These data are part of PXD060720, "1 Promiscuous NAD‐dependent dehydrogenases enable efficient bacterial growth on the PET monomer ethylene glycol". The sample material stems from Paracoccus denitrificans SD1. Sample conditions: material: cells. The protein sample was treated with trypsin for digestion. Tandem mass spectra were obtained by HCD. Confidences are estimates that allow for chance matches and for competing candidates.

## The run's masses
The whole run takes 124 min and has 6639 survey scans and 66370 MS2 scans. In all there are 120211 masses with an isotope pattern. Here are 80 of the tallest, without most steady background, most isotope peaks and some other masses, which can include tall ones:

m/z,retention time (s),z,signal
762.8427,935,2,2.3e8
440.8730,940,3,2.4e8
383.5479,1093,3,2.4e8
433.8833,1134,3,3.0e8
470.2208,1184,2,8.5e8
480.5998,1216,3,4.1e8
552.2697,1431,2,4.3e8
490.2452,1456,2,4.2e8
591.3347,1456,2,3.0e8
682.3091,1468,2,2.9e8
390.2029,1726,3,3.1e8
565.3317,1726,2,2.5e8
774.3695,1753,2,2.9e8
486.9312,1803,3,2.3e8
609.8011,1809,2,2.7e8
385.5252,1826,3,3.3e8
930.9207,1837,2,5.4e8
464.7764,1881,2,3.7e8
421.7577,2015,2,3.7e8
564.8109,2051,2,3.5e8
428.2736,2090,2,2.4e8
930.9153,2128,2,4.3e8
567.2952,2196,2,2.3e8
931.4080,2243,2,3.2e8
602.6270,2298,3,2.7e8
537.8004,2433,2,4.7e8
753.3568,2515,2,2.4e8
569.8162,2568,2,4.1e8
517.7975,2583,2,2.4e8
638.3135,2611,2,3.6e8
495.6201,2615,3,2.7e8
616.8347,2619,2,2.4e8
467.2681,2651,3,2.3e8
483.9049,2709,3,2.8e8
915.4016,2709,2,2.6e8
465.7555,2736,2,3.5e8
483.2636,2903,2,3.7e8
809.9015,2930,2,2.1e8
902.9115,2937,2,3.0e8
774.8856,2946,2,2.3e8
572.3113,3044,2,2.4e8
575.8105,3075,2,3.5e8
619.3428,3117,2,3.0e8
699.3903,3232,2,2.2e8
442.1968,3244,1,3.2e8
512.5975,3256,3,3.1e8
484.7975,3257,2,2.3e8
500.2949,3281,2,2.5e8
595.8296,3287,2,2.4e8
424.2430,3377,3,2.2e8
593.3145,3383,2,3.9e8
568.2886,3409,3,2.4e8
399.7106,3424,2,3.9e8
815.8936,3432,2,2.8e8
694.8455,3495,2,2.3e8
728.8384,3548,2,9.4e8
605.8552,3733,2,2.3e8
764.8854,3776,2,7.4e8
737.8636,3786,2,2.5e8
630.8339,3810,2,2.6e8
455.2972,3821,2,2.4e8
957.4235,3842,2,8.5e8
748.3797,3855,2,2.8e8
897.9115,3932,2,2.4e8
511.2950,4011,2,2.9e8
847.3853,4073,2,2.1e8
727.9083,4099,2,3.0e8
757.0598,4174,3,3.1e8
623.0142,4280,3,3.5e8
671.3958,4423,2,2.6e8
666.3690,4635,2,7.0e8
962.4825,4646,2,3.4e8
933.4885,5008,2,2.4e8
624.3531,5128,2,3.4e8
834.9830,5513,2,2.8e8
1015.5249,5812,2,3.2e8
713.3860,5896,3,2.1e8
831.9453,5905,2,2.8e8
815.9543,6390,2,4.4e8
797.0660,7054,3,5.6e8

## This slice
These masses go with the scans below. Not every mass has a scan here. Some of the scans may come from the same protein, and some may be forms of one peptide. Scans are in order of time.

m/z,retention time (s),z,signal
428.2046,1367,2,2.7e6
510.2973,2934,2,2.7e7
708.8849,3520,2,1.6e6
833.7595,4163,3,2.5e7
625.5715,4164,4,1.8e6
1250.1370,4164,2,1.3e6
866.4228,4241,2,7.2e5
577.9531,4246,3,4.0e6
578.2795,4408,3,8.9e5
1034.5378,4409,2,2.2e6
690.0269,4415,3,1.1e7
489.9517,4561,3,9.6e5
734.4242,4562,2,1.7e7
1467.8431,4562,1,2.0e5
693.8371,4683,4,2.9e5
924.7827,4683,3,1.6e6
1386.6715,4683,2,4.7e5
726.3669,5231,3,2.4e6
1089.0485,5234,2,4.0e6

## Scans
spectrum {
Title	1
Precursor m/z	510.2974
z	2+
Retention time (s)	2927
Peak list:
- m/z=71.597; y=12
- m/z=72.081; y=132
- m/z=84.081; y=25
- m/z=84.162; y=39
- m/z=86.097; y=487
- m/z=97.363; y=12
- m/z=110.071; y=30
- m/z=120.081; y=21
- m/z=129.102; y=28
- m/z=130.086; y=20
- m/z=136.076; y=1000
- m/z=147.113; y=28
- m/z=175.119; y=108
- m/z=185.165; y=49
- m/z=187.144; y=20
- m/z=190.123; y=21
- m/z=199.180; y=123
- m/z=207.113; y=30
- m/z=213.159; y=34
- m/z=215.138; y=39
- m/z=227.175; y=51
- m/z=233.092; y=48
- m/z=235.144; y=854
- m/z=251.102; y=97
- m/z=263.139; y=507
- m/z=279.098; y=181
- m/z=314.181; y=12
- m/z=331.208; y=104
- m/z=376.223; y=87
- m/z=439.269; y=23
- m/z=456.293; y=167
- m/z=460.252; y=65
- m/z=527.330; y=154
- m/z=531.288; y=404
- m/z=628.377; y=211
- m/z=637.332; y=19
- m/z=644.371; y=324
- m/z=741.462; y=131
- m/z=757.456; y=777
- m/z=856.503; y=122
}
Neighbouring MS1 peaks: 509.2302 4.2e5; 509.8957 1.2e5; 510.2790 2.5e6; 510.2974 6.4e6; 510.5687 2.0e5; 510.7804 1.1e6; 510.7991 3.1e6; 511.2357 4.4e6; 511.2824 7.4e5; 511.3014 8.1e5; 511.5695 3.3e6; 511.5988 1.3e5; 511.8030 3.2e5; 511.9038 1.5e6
Candidates, best first:
1) YVLIAEGVR | 0.70
2) YVLLAEGVR | 0.30
Source protein: Electron transfer flavoprotein-ubiquinone oxidoreductase (Pden_0425, A1AZ45)
Peak assignments (first sequence): 72.081 -> V immonium; 86.097 -> L/I immonium; 136.076 -> Y immonium; 175.119 -> y1; 185.165 -> int. VL-CO; 199.180 -> int. LI-CO; 213.159 -> int. VL; 227.175 -> int. LI; 235.144 -> a2; 263.139 -> b2; 314.181 -> y3-NH3; 331.208 -> y3; 376.223 -> b3; 460.252 -> y4; 531.288 -> y5; 644.371 -> y6; 757.456 -> y7

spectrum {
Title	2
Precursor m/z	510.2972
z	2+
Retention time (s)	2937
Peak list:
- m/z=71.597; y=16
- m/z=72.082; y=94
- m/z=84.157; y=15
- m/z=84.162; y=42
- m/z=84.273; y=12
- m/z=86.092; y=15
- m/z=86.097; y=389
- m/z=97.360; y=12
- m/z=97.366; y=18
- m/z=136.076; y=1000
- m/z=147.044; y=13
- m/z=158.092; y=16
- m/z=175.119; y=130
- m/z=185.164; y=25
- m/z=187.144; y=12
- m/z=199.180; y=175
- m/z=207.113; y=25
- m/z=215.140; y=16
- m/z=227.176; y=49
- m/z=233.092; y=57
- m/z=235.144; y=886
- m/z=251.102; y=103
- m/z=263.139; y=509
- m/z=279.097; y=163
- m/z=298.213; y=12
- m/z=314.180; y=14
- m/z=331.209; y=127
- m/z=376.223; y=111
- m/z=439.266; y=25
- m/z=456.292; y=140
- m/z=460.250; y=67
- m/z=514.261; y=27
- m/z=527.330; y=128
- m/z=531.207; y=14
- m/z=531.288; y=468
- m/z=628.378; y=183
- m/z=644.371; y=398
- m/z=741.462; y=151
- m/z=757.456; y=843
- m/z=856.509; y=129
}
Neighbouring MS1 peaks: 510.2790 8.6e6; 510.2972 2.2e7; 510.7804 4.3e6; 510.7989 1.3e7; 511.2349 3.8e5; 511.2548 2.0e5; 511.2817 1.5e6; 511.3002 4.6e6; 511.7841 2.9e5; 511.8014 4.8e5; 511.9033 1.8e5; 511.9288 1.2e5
Candidates, best first:
1) YVLIAEGVR | 0.70
2) YVLLAEGVR | 0.30
Source protein: Electron transfer flavoprotein-ubiquinone oxidoreductase (Pden_0425, A1AZ45)
Peak assignments (first sequence): 72.082 -> V immonium; 86.097 -> L/I immonium; 136.076 -> Y immonium; 158.092 -> y1-NH3; 175.119 -> y1; 199.180 -> int. LI-CO; 227.176 -> int. LI; 235.144 -> a2; 263.139 -> b2; 298.213 -> int. LIA; 314.180 -> y3-NH3; 331.209 -> y3; 376.223 -> b3; 460.250 -> y4; 514.261 -> y5-NH3; 531.288 -> y5; 644.371 -> y6; 757.456 -> y7

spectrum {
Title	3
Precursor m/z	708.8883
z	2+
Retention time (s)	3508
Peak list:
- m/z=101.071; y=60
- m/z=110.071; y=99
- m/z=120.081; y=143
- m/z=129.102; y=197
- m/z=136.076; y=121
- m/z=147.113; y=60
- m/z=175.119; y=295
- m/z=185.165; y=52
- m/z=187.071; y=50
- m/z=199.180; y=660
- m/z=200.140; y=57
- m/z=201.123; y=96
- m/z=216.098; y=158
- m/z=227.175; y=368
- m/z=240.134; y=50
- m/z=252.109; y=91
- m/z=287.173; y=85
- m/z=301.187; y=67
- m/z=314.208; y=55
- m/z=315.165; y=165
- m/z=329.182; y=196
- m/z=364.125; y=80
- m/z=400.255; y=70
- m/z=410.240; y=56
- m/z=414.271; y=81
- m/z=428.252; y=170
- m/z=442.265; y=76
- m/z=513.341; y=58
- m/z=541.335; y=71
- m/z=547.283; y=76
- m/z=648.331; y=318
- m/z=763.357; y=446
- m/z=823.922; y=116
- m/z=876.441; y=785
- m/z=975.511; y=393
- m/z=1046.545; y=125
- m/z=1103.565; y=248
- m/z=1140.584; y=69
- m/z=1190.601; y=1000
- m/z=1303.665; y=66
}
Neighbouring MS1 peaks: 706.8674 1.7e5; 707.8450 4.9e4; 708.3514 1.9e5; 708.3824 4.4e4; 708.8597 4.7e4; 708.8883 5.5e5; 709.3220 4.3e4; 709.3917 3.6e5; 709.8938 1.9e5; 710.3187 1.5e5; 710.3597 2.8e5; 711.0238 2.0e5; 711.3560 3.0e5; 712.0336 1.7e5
Candidates, best first:
1) ILSGAVLDTSGLDR | 0.99
Source protein: Electron transfer flavoprotein-ubiquinone oxidoreductase (Pden_0425, A1AZ45)
Peak assignments: 175.119 -> y1; 199.180 -> a2; 201.123 -> int. LS; 216.098 -> int. SGA; 227.175 -> b2; 314.208 -> b3; 315.165 -> int. SGAV; 329.182 -> int. LSGA; 414.271 -> a5; 442.265 -> b5; 513.341 -> a6; 541.335 -> b6; 547.283 -> y5; 648.331 -> y6; 763.357 -> y7; 876.441 -> y8; 975.511 -> y9; 1046.545 -> y10; 1103.565 -> y11; 1190.601 -> y12

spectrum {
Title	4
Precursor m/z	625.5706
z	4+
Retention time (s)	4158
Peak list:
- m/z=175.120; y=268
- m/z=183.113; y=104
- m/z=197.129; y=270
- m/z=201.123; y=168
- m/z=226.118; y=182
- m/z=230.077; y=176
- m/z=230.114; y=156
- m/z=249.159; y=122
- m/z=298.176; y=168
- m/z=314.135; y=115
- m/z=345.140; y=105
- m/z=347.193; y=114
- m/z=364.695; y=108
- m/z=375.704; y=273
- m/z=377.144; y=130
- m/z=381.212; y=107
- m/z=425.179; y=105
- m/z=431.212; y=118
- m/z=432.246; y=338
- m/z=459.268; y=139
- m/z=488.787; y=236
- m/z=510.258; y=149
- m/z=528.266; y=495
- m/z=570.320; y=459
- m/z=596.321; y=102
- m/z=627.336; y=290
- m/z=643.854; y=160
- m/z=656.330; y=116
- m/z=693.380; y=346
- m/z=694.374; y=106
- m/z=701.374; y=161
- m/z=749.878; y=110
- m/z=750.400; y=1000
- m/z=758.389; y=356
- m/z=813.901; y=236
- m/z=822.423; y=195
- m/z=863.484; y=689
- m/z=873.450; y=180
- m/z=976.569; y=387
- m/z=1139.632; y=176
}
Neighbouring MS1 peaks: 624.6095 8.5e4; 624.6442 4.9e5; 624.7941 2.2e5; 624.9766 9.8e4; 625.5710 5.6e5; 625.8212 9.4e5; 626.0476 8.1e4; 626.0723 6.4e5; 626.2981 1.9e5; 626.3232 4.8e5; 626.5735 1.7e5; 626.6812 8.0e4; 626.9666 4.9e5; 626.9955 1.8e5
Candidates, best first:
1) GAPVTTEVTQDNFYILGPHGQVR | 0.99
Source protein: Electron transfer flavoprotein-ubiquinone oxidoreductase (Pden_0425, A1AZ45)
Peak assignments: 175.120 -> y1; 183.113 -> int. VT-H2O; 197.129 -> int. PV; 201.123 -> int. VT; 226.118 -> b3; 230.077 -> int. DN; 230.114 -> int. TQ; 298.176 -> int. PVT; 345.140 -> int. TQD; 347.193 -> y6 2+; 375.704 -> y7 2+; 377.144 -> int. DNF; 425.179 -> int. NFY; 431.212 -> int. VTTE; 432.246 -> y8 2+; 459.268 -> y4; 488.787 -> y9 2+; 528.266 -> int. PVTTE; 570.320 -> y10 2+; 596.321 -> y5; 627.336 -> int. PVTTEV; 643.854 -> y11 2+; 656.330 -> b7; 693.380 -> y6; 749.878 -> y13-NH3 2+; 750.400 -> y7; 758.389 -> y13 2+; 813.901 -> y14-NH3 2+; 822.423 -> y14 2+; 863.484 -> y8; 976.569 -> y9; 1139.632 -> y10

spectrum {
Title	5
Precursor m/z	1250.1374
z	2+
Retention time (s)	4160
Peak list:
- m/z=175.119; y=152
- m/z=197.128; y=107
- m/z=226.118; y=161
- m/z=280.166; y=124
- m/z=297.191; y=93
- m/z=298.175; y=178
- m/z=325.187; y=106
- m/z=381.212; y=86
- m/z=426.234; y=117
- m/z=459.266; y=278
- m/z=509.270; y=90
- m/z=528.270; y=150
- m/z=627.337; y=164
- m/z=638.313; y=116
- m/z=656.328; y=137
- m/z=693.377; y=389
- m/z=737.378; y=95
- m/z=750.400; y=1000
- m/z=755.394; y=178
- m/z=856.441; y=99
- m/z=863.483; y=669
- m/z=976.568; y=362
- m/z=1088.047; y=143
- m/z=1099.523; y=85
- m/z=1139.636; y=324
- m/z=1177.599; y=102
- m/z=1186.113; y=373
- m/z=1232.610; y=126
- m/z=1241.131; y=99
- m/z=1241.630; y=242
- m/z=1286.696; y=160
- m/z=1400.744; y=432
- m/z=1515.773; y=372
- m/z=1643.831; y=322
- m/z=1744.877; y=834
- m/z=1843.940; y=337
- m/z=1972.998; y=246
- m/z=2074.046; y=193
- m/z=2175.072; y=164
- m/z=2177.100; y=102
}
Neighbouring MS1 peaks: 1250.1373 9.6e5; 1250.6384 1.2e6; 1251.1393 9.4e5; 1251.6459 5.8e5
The same neutral mass as scan 4, at another charge and at about the same time. The peaks in common include that scan's b7, y1, y4, y6, y7, y8, y9 and y10.
Candidates, best first:
1) GAPVTTEVTQDNFYILGPHGQVR | 0.99
Source protein: Electron transfer flavoprotein-ubiquinone oxidoreductase (Pden_0425, A1AZ45)
Peak assignments: 175.119 -> y1; 197.128 -> int. PV; 226.118 -> b3; 280.166 -> int. PVT-H2O; 297.191 -> a4; 298.175 -> int. PVT; 325.187 -> b4; 426.234 -> b5; 459.266 -> y4; 509.270 -> b6-H2O; 528.270 -> int. PVTTE; 627.337 -> int. PVTTEV; 638.313 -> b7-H2O; 656.328 -> b7; 693.377 -> y6; 737.378 -> b8-H2O; 750.400 -> y7; 755.394 -> b8; 856.441 -> b9; 863.483 -> y8; 976.568 -> y9; 1088.047 -> y19 2+; 1099.523 -> b11; 1139.636 -> y10; 1177.599 -> y21-NH3 2+; 1186.113 -> y21 2+; 1241.131 -> prec-H2O 2+; 1241.630 -> prec-NH3 2+; 1286.696 -> y11; 1400.744 -> y12; 1515.773 -> y13; 1643.831 -> y14; 1744.877 -> y15; 1843.940 -> y16; 1972.998 -> y17; 2074.046 -> y18; 2175.072 -> y19

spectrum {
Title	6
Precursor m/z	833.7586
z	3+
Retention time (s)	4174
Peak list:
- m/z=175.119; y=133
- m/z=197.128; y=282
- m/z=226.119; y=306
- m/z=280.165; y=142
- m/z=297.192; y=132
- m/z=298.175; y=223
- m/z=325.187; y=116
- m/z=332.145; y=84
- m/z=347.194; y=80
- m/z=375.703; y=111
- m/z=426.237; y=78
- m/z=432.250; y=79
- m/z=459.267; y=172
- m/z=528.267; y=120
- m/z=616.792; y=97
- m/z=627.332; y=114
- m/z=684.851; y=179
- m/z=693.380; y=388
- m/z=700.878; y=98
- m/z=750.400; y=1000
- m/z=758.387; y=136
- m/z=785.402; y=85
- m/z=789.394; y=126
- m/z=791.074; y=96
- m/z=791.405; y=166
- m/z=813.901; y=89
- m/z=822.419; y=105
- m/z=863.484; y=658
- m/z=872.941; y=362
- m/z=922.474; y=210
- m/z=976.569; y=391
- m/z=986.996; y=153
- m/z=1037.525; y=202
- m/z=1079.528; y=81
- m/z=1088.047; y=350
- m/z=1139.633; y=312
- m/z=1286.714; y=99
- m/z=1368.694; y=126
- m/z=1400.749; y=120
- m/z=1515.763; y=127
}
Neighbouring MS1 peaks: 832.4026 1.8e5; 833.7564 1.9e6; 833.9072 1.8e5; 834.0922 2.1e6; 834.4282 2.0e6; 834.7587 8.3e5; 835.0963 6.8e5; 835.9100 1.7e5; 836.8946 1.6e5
The same neutral mass as scan 4, at another charge and at about the same time. The peaks in common include scan 4's y7, y7 2+, y8, y8 2+, y9, y10, y13 2+ and y14 2+.
Candidates, best first:
1) GAPVTTEVTQDNFYILGPHGQVR | 0.99
Source protein: Electron transfer flavoprotein-ubiquinone oxidoreductase (Pden_0425, A1AZ45)
Peak assignments: 175.119 -> y1; 197.128 -> int. PV; 226.119 -> b3; 280.165 -> int. PVT-H2O; 297.192 -> a4; 298.175 -> int. PVT; 325.187 -> b4; 332.145 -> int. TTE; 347.194 -> y6 2+; 375.703 -> y7 2+; 426.237 -> b5; 432.250 -> y8 2+; 459.267 -> y4; 528.267 -> int. PVTTE; 627.332 -> int. PVTTEV; 693.380 -> y6; 700.878 -> y12 2+; 750.400 -> y7; 758.387 -> y13 2+; 791.074 -> y21 3+; 791.405 -> y21 3+ isotope; 813.901 -> y14-NH3 2+; 822.419 -> y14 2+; 863.484 -> y8; 872.941 -> y15 2+; 922.474 -> y16 2+; 976.569 -> y9; 986.996 -> y17 2+; 1037.525 -> y18 2+; 1079.528 -> y19-NH3 2+; 1088.047 -> y19 2+; 1139.633 -> y10; 1286.714 -> y11; 1400.749 -> y12; 1515.763 -> y13

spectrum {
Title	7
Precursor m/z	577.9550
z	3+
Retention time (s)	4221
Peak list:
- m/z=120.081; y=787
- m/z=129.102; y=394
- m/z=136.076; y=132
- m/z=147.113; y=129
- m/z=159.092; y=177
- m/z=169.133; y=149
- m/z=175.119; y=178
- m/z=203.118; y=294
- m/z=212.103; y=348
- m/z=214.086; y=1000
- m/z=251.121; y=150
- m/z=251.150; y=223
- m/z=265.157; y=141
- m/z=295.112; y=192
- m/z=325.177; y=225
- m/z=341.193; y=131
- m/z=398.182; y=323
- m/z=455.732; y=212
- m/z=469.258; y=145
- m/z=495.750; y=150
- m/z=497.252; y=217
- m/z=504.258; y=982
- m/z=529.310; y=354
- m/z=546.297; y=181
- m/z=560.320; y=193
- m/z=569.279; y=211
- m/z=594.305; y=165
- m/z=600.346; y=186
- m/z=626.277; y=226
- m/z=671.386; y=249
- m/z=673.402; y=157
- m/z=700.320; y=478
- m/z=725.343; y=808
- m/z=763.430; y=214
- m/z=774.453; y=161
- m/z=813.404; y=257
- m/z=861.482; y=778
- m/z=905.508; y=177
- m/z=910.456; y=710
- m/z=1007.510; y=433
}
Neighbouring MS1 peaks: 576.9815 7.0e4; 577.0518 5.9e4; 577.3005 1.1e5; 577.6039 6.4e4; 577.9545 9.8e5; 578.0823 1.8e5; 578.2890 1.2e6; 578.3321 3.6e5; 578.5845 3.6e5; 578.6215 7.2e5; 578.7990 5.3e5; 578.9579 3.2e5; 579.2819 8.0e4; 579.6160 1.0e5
Candidates, best first:
1) VPNWPMPPLMNNHGK | 0.99
Source protein: Electron transfer flavoprotein-ubiquinone oxidoreductase (Pden_0425, A1AZ45)
Peak assignments: 129.102 -> y1-H2O; 147.113 -> y1; 159.092 -> W immonium; 169.133 -> a2; 212.103 -> int. PN; 341.193 -> y3; 398.182 -> int. PNW; 455.732 -> y8 2+; 469.258 -> a4; 495.750 -> y9-NH3 2+; 497.252 -> b4; 504.258 -> y9 2+; 569.279 -> y5; 594.305 -> b5; 626.277 -> int. PNWPM; 700.320 -> y6; 725.343 -> b6; 813.404 -> y7; 910.456 -> y8; 1007.510 -> y9
Probably mixed in: FM[Oxidation]STLWNLK [z=2] - 295.112 -> b2; 560.320 -> y4; 673.402 -> y5; 774.453 -> y6; 861.482 -> y7

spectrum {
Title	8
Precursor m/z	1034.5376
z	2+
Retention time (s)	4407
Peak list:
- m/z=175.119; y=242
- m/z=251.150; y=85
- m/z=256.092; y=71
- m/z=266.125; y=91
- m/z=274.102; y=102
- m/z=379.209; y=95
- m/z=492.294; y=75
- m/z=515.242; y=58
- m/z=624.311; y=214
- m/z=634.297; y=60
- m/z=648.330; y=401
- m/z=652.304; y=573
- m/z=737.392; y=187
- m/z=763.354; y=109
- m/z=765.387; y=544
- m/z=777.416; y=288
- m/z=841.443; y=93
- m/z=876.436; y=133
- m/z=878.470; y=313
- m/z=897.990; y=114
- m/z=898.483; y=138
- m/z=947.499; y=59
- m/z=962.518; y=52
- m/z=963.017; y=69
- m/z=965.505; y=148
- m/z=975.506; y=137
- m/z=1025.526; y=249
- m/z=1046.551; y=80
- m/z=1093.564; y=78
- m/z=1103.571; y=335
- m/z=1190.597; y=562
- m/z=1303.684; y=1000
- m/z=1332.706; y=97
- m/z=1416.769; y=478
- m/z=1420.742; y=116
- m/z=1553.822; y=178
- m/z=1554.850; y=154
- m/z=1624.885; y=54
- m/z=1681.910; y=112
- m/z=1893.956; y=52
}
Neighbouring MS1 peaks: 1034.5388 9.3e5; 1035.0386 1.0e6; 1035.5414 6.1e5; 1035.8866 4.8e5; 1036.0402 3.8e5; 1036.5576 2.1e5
Relative to scan 3, the neutral mass is about 651.30 Da heavier. The peaks in common include that scan's y1, y6, y7, y8, y9, y10, y11 and y12. Moved by the same mass: that scan's b2 to 878.470 (b9 here), b3 to 965.505 (b10 here), b5 to 1093.564 (b12 here).
Candidates, best first:
1) GSEIGAHILSGAVLDTSGLDR | 0.99
Source protein: Electron transfer flavoprotein-ubiquinone oxidoreductase (Pden_0425, A1AZ45)
Peak assignments: 175.119 -> y1; 251.150 -> int. HI; 256.092 -> b3-H2O; 266.125 -> int. GAH; 274.102 -> b3; 379.209 -> int. IGAH; 515.242 -> b6; 624.311 -> a7; 634.297 -> b7-H2O; 648.330 -> y6; 652.304 -> b7; 737.392 -> a8; 763.354 -> y7; 765.387 -> b8; 777.416 -> y15 2+; 841.443 -> y17 2+; 876.436 -> y8; 878.470 -> b9; 897.990 -> y18 2+; 962.518 -> y19 2+; 963.017 -> y19 2+ isotope; 965.505 -> b10; 975.506 -> y9; 1025.526 -> prec-H2O 2+; 1046.551 -> y10; 1093.564 -> b12; 1103.571 -> y11; 1190.597 -> y12; 1303.684 -> y13; 1416.769 -> y14; 1420.742 -> b15; 1553.822 -> y15; 1624.885 -> y16; 1681.910 -> y17; 1893.956 -> b20

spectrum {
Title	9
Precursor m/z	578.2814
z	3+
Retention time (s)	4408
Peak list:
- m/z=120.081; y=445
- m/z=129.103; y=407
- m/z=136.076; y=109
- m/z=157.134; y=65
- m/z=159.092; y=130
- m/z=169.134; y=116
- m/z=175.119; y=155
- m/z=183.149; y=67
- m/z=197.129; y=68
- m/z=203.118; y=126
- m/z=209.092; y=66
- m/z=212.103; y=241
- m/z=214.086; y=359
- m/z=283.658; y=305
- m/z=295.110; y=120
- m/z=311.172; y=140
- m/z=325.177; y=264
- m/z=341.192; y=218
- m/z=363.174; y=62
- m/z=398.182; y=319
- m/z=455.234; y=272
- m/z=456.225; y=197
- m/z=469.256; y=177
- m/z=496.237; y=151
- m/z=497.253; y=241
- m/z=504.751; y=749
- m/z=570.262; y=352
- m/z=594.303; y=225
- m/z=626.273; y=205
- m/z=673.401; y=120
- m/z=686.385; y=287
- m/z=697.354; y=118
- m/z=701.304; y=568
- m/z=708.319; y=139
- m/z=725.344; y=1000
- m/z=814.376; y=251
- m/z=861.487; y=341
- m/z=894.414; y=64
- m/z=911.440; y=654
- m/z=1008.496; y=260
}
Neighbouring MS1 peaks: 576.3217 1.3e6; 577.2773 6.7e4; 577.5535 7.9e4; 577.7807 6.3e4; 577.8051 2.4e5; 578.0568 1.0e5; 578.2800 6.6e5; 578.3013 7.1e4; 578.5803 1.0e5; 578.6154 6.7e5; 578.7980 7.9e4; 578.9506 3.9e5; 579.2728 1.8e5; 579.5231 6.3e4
Compared with scan 7, the neutral mass is about 0.98 Da heavier. Recurring here: scan 7's b4, b5, b6 and y3. Shifted by that mass, divided by the ion's charge: scan 7's y5 to 570.262, y6 to 701.304, y8 to 911.440, y8 2+ to 456.225, y9 to 1008.496.
Candidates, best first:
1) VPNWPMPPLMN[Deamidated]NHGK | 0.95
Source protein: Electron transfer flavoprotein-ubiquinone oxidoreductase (Pden_0425, A1AZ45)
Peak assignments: 129.103 -> y1-H2O; 159.092 -> W immonium; 169.134 -> a2; 197.129 -> b2; 212.103 -> int. PN; 311.172 -> b3; 341.192 -> y3; 398.182 -> int. PNW; 455.234 -> y4; 456.225 -> y8 2+; 469.256 -> a4; 496.237 -> y9-NH3 2+; 497.253 -> b4; 504.751 -> y9 2+; 570.262 -> y5; 594.303 -> b5; 626.273 -> int. PNWPM; 697.354 -> a6; 701.304 -> y6; 708.319 -> b6-NH3; 725.344 -> b6; 894.414 -> y8-NH3; 911.440 -> y8; 1008.496 -> y9

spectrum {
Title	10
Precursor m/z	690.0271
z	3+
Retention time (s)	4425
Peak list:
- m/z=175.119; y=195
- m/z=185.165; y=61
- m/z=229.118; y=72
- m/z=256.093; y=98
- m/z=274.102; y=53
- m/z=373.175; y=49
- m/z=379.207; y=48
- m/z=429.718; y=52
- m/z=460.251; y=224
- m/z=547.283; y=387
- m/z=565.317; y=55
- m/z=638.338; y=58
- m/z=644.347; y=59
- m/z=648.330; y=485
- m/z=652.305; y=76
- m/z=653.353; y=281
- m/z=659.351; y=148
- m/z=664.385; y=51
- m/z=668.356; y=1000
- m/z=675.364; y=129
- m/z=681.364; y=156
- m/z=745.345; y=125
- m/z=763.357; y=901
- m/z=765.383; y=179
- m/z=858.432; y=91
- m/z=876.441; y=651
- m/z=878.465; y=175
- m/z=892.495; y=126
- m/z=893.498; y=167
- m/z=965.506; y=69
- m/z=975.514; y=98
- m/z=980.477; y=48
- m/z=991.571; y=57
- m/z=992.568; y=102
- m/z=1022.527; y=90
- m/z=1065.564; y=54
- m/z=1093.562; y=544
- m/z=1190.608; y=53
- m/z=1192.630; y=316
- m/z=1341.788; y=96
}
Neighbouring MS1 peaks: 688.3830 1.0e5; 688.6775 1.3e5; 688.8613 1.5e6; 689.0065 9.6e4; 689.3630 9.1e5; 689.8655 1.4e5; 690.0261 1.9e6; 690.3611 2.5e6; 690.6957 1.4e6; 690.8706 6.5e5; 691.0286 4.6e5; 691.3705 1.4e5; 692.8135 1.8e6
The same neutral mass as scan 8, at another charge and at about the same time. Recurring here: that scan's b10, b12, y1, y6, y7, y8, y9 and y12.
Candidates, best first:
1) GSEIGAHILSGAVLDTSGLDR | 0.99
Source protein: Electron transfer flavoprotein-ubiquinone oxidoreductase (Pden_0425, A1AZ45)
Peak assignments: 175.119 -> y1; 229.118 -> int. LD; 256.093 -> b3-H2O; 274.102 -> b3; 373.175 -> y7-H2O 2+; 379.207 -> int. IGAH; 429.718 -> y8-H2O 2+; 460.251 -> y4; 547.283 -> y5; 648.330 -> y6; 652.305 -> b7; 745.345 -> y7-H2O; 763.357 -> y7; 765.383 -> b8; 858.432 -> y8-H2O; 876.441 -> y8; 878.465 -> b9; 965.506 -> b10; 975.514 -> y9; 1022.527 -> b11; 1065.564 -> a12; 1093.562 -> b12; 1190.608 -> y12; 1192.630 -> b13

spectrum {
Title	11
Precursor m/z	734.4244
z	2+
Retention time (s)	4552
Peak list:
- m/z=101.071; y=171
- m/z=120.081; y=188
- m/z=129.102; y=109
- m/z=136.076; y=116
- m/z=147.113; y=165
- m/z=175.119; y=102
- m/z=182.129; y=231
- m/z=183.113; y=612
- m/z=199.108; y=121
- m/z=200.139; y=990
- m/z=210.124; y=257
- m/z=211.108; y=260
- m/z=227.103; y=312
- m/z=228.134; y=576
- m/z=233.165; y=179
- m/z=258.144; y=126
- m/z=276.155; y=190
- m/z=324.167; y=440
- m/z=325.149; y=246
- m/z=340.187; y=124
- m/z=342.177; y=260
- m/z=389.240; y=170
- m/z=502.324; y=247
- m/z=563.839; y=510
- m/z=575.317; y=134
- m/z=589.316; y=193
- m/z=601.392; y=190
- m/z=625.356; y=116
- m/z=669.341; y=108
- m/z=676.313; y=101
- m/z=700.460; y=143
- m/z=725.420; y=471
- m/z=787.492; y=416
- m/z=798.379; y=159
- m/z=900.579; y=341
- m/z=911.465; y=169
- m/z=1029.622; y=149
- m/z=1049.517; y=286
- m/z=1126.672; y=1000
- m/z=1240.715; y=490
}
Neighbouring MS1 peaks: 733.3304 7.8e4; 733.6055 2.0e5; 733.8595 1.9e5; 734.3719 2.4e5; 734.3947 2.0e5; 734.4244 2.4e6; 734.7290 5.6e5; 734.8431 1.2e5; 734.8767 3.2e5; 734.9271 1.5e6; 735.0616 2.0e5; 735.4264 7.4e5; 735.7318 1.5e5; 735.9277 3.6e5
Candidates, best first:
1) QVNPELSVVLLEK | 0.99
Source protein: Electron transfer flavoprotein-ubiquinone oxidoreductase (Pden_0425, A1AZ45)
Peak assignments: 101.071 -> a1; 129.102 -> y1-H2O; 147.113 -> y1; 199.108 -> int. PE-CO; 200.139 -> a2; 210.124 -> b2-H2O; 211.108 -> b2-NH3; 227.103 -> int. PE; 228.134 -> b2; 258.144 -> y2-H2O; 276.155 -> y2; 324.167 -> b3-H2O; 325.149 -> b3-NH3; 340.187 -> int. PEL; 342.177 -> b3; 389.240 -> y3; 502.324 -> y4; 563.839 -> y10 2+; 601.392 -> y5; 625.356 -> int. PELSVV; 700.460 -> y6; 725.420 -> prec-H2O 2+; 787.492 -> y7; 900.579 -> y8; 1029.622 -> y9; 1126.672 -> y10; 1240.715 -> y11

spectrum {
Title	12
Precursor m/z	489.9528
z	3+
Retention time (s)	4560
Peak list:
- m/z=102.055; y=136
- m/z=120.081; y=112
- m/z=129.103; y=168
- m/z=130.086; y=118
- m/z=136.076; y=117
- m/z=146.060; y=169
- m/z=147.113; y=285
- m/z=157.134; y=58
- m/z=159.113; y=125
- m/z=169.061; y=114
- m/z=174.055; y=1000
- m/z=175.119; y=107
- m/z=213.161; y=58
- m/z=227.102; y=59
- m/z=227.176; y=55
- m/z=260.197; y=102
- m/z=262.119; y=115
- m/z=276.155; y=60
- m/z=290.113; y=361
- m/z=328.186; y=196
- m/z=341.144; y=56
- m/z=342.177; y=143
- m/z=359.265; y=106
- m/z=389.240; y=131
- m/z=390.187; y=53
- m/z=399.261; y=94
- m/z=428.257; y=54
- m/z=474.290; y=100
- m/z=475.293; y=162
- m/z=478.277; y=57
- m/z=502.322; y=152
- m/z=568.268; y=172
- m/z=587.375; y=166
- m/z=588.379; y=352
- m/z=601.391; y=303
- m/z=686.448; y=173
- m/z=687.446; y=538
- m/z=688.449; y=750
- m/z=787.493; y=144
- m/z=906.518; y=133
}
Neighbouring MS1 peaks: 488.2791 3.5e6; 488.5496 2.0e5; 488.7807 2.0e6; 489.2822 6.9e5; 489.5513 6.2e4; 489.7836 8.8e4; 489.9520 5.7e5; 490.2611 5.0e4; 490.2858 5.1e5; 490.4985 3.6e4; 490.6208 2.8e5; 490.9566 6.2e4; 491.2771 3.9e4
Same neutral mass as scan 11, at another charge and at about the same time. The peaks in common include that scan's b3, y1, y2, y3, y4, y5 and y7.
Candidates, best first:
1) QVNPELSVVLLEK | 0.99
Source protein: Electron transfer flavoprotein-ubiquinone oxidoreductase (Pden_0425, A1AZ45)
Peak assignments: 102.055 -> E immonium; 129.103 -> y1-H2O; 130.086 -> y1-NH3; 147.113 -> y1; 276.155 -> y2; 341.144 -> int. NPE; 342.177 -> b3; 389.240 -> y3; 399.261 -> int. LSVV; 502.322 -> y4; 568.268 -> b5; 601.391 -> y5; 787.493 -> y7

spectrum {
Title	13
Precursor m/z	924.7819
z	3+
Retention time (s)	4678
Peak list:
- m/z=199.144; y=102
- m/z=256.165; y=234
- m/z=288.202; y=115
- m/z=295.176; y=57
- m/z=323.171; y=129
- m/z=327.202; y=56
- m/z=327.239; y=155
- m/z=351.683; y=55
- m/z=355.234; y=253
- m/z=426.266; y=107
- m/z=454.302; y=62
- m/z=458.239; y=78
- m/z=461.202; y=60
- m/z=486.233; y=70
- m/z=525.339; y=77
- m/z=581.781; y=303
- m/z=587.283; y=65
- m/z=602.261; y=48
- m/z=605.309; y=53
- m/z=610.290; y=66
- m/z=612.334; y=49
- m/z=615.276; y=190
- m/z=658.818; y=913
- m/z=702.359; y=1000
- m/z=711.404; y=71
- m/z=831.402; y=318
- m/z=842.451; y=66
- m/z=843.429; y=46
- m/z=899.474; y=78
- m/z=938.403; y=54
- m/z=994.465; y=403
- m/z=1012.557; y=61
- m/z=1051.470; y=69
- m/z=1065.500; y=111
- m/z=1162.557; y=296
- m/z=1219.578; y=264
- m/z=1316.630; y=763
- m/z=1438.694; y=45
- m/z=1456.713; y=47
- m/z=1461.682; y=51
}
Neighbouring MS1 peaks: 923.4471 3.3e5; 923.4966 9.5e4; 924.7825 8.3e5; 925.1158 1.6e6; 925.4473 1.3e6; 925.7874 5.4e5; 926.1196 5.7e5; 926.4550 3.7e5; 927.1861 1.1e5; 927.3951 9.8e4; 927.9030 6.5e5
Candidates, best first:
1) VVGVVAGEMGLNADGSPGPAYEPGMELR | 0.99
Source protein: Electron transfer flavoprotein-ubiquinone oxidoreductase (Pden_0425, A1AZ45)
Peak assignments: 199.144 -> b2; 256.165 -> b3; 288.202 -> y2; 323.171 -> int. PGPA; 327.202 -> int. GVVA; 327.239 -> a4; 351.683 -> y6 2+; 355.234 -> b4; 454.302 -> b5; 461.202 -> int. PAYE; 486.233 -> int. PGPAY; 525.339 -> b6; 581.781 -> y10 2+; 605.309 -> y5; 610.290 -> y11 2+; 615.276 -> int. PGPAYE; 658.818 -> y12 2+; 702.359 -> y6; 711.404 -> b8; 831.402 -> y7; 842.451 -> b9; 994.465 -> y8; 1012.557 -> b11; 1065.500 -> y9; 1162.557 -> y10; 1219.578 -> y11; 1316.630 -> y12; 1438.694 -> b16-H2O; 1456.713 -> b16

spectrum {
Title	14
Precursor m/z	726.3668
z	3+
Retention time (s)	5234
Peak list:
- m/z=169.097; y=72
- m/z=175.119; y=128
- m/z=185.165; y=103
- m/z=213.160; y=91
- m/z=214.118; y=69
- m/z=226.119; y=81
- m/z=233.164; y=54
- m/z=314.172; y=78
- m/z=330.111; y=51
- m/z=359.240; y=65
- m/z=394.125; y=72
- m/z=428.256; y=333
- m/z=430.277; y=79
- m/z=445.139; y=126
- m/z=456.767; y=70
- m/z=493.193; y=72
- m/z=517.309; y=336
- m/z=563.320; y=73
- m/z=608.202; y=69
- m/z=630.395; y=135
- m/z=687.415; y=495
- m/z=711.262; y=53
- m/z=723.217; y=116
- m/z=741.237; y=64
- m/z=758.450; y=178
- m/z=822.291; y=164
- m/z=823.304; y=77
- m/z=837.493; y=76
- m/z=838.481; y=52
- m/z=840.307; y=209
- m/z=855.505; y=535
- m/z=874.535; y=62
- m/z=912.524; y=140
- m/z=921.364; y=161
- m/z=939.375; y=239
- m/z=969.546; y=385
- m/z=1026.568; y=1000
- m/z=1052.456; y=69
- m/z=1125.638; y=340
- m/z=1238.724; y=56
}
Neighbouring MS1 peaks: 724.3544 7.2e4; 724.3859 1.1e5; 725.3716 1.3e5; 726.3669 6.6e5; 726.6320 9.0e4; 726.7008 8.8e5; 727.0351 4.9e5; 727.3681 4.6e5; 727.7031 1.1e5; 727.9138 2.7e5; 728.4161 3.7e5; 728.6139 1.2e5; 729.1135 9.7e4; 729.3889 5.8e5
Candidates, best first:
1) ESMDYDVVIVGGGPAGLSAAIR | 0.99
Source protein: Electron transfer flavoprotein-ubiquinone oxidoreductase (Pden_0425, A1AZ45)
Peak assignments: 169.097 -> int. PA; 175.119 -> y1; 185.165 -> int. VI-CO; 213.160 -> int. VI; 214.118 -> int. VGG; 226.119 -> int. GPA; 314.172 -> int. DVV; 330.111 -> b3-H2O; 359.240 -> y3; 394.125 -> int. DYD; 428.256 -> y9 2+; 430.277 -> y4; 445.139 -> b4-H2O; 456.767 -> y10 2+; 493.193 -> int. DYDV; 517.309 -> y5; 563.320 -> y13 2+; 608.202 -> b5-H2O; 630.395 -> y6; 687.415 -> y7; 741.237 -> b6; 758.450 -> y8; 822.291 -> b7-H2O; 837.493 -> y9-H2O; 838.481 -> y9-NH3; 840.307 -> b7; 855.505 -> y9; 912.524 -> y10; 921.364 -> b8-H2O; 939.375 -> b8; 969.546 -> y11; 1026.568 -> y12; 1052.456 -> b9; 1125.638 -> y13; 1238.724 -> y14

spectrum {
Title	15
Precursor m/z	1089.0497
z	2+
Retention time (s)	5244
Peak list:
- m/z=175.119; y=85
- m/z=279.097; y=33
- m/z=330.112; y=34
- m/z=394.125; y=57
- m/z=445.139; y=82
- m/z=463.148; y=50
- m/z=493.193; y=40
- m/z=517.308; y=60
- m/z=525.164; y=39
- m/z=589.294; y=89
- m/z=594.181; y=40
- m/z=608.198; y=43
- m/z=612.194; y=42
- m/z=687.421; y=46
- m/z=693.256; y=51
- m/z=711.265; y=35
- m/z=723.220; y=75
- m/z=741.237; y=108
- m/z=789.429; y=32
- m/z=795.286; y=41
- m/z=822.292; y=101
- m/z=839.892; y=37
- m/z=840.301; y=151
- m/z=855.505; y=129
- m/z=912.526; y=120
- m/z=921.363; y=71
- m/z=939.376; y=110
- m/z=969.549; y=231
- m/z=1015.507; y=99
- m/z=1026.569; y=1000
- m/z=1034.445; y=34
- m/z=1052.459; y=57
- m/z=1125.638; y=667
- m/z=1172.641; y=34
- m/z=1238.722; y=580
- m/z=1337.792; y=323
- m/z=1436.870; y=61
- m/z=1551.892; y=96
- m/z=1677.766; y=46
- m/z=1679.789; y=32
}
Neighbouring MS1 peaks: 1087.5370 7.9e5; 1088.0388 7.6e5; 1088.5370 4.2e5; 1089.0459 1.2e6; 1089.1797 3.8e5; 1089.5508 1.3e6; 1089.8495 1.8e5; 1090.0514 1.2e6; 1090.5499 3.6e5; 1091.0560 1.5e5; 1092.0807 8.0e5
Same neutral mass as scan 14, in a different charge state and at about the same time. Shared peaks include scan 14's y5, y7, y9, y10, y11, y12, y13 and y14.
Candidates, best first:
1) ESMDYDVVIVGGGPAGLSAAIR | 0.99
Source protein: Electron transfer flavoprotein-ubiquinone oxidoreductase (Pden_0425, A1AZ45)
Peak assignments: 175.119 -> y1; 279.097 -> int. DY; 330.112 -> b3-H2O; 394.125 -> int. DYD; 445.139 -> b4-H2O; 463.148 -> b4; 493.193 -> int. DYDV; 517.308 -> y5; 525.164 -> int. MDYD; 608.198 -> b5-H2O; 687.421 -> y7; 741.237 -> b6; 822.292 -> b7-H2O; 840.301 -> b7; 855.505 -> y9; 912.526 -> y10; 921.363 -> b8-H2O; 939.376 -> b8; 969.549 -> y11; 1026.569 -> y12; 1034.445 -> b9-H2O; 1052.459 -> b9; 1125.638 -> y13; 1238.722 -> y14; 1337.792 -> y15; 1436.870 -> y16; 1551.892 -> y17

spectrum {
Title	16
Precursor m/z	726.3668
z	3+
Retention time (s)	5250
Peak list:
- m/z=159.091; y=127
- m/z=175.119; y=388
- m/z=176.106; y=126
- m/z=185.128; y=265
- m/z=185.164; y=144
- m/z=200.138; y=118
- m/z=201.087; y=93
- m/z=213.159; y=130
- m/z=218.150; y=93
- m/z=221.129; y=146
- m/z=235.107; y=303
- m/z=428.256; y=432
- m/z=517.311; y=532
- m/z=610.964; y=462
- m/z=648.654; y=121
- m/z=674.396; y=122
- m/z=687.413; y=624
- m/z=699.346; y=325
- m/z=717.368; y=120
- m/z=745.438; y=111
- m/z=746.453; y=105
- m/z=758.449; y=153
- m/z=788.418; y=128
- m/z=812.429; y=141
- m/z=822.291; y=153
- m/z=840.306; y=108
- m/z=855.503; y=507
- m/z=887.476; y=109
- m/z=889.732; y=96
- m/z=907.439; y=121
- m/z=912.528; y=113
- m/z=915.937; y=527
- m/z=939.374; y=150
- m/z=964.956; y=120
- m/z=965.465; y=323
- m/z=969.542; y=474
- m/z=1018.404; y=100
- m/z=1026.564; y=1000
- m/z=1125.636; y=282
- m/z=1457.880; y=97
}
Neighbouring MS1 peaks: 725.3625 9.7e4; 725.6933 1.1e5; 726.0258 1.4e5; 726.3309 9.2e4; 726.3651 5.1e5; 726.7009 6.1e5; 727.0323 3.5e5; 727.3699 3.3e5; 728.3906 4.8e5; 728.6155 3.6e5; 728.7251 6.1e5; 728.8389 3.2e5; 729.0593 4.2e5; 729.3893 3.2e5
Same precursor as scan 14 and at about the same time. Shared peaks include that scan's y7, y8, y9, y9 2+, y10, y11, y12 and y13.
Candidates, best first:
1) ESMDYDVVIVGGGPAGLSAAIR | 0.99
Source protein: Electron transfer flavoprotein-ubiquinone oxidoreductase (Pden_0425, A1AZ45)
Peak assignments: 175.119 -> y1; 185.128 -> int. AI; 185.164 -> int. VI-CO; 213.159 -> int. VI; 428.256 -> y9 2+; 517.311 -> y5; 687.413 -> y7; 758.449 -> y8; 822.291 -> b7-H2O; 840.306 -> b7; 855.503 -> y9; 912.528 -> y10; 939.374 -> b8; 969.542 -> y11; 1026.564 -> y12; 1125.636 -> y13

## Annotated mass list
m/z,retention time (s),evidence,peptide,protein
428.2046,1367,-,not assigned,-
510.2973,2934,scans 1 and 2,YVLIAEGVR (I or L uncertain),Electron transfer flavoprotein-ubiquinone oxidoreductase (A1AZ45)
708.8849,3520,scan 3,ILSGAVLDTSGLDR,Electron transfer flavoprotein-ubiquinone oxidoreductase (A1AZ45)
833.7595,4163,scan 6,GAPVTTEVTQDNFYILGPHGQVR,Electron transfer flavoprotein-ubiquinone oxidoreductase (A1AZ45)
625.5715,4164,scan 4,GAPVTTEVTQDNFYILGPHGQVR,Electron transfer flavoprotein-ubiquinone oxidoreductase (A1AZ45)
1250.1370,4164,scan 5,GAPVTTEVTQDNFYILGPHGQVR,Electron transfer flavoprotein-ubiquinone oxidoreductase (A1AZ45)
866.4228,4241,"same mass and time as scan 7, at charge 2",VPNWPMPPLMNNHGK,Electron transfer flavoprotein-ubiquinone oxidoreductase (A1AZ45)
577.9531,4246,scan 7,VPNWPMPPLMNNHGK,Electron transfer flavoprotein-ubiquinone oxidoreductase (A1AZ45)
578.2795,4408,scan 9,VPNWPMPPLMN[Deamidated]NHGK,Electron transfer flavoprotein-ubiquinone oxidoreductase (A1AZ45)
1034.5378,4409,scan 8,GSEIGAHILSGAVLDTSGLDR,Electron transfer flavoprotein-ubiquinone oxidoreductase (A1AZ45)
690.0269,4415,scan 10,GSEIGAHILSGAVLDTSGLDR,Electron transfer flavoprotein-ubiquinone oxidoreductase (A1AZ45)
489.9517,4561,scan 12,QVNPELSVVLLEK,Electron transfer flavoprotein-ubiquinone oxidoreductase (A1AZ45)
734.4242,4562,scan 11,QVNPELSVVLLEK,Electron transfer flavoprotein-ubiquinone oxidoreductase (A1AZ45)
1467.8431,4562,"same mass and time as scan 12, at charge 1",QVNPELSVVLLEK,Electron transfer flavoprotein-ubiquinone oxidoreductase (A1AZ45)
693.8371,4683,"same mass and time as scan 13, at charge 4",VVGVVAGEMGLNADGSPGPAYEPGMELR,Electron transfer flavoprotein-ubiquinone oxidoreductase (A1AZ45)
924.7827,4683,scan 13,VVGVVAGEMGLNADGSPGPAYEPGMELR,Electron transfer flavoprotein-ubiquinone oxidoreductase (A1AZ45)
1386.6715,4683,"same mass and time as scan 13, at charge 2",VVGVVAGEMGLNADGSPGPAYEPGMELR,Electron transfer flavoprotein-ubiquinone oxidoreductase (A1AZ45)
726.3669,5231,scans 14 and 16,ESMDYDVVIVGGGPAGLSAAIR,Electron transfer flavoprotein-ubiquinone oxidoreductase (A1AZ45)
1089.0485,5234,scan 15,ESMDYDVVIVGGGPAGLSAAIR,Electron transfer flavoprotein-ubiquinone oxidoreductase (A1AZ45)

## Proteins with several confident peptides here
- Scans 1, 2, 3, 4, 5, 6, 7, 8, 9, 10, 11, 12, 13, 14, 15 and 16: 8 peptides of Electron transfer flavoprotein-ubiquinone oxidoreductase (Pden_0425, A1AZ45). These scans cover residues 7-28, 31-64, 73-110, 149-176 and 179-187 of its 548 residues.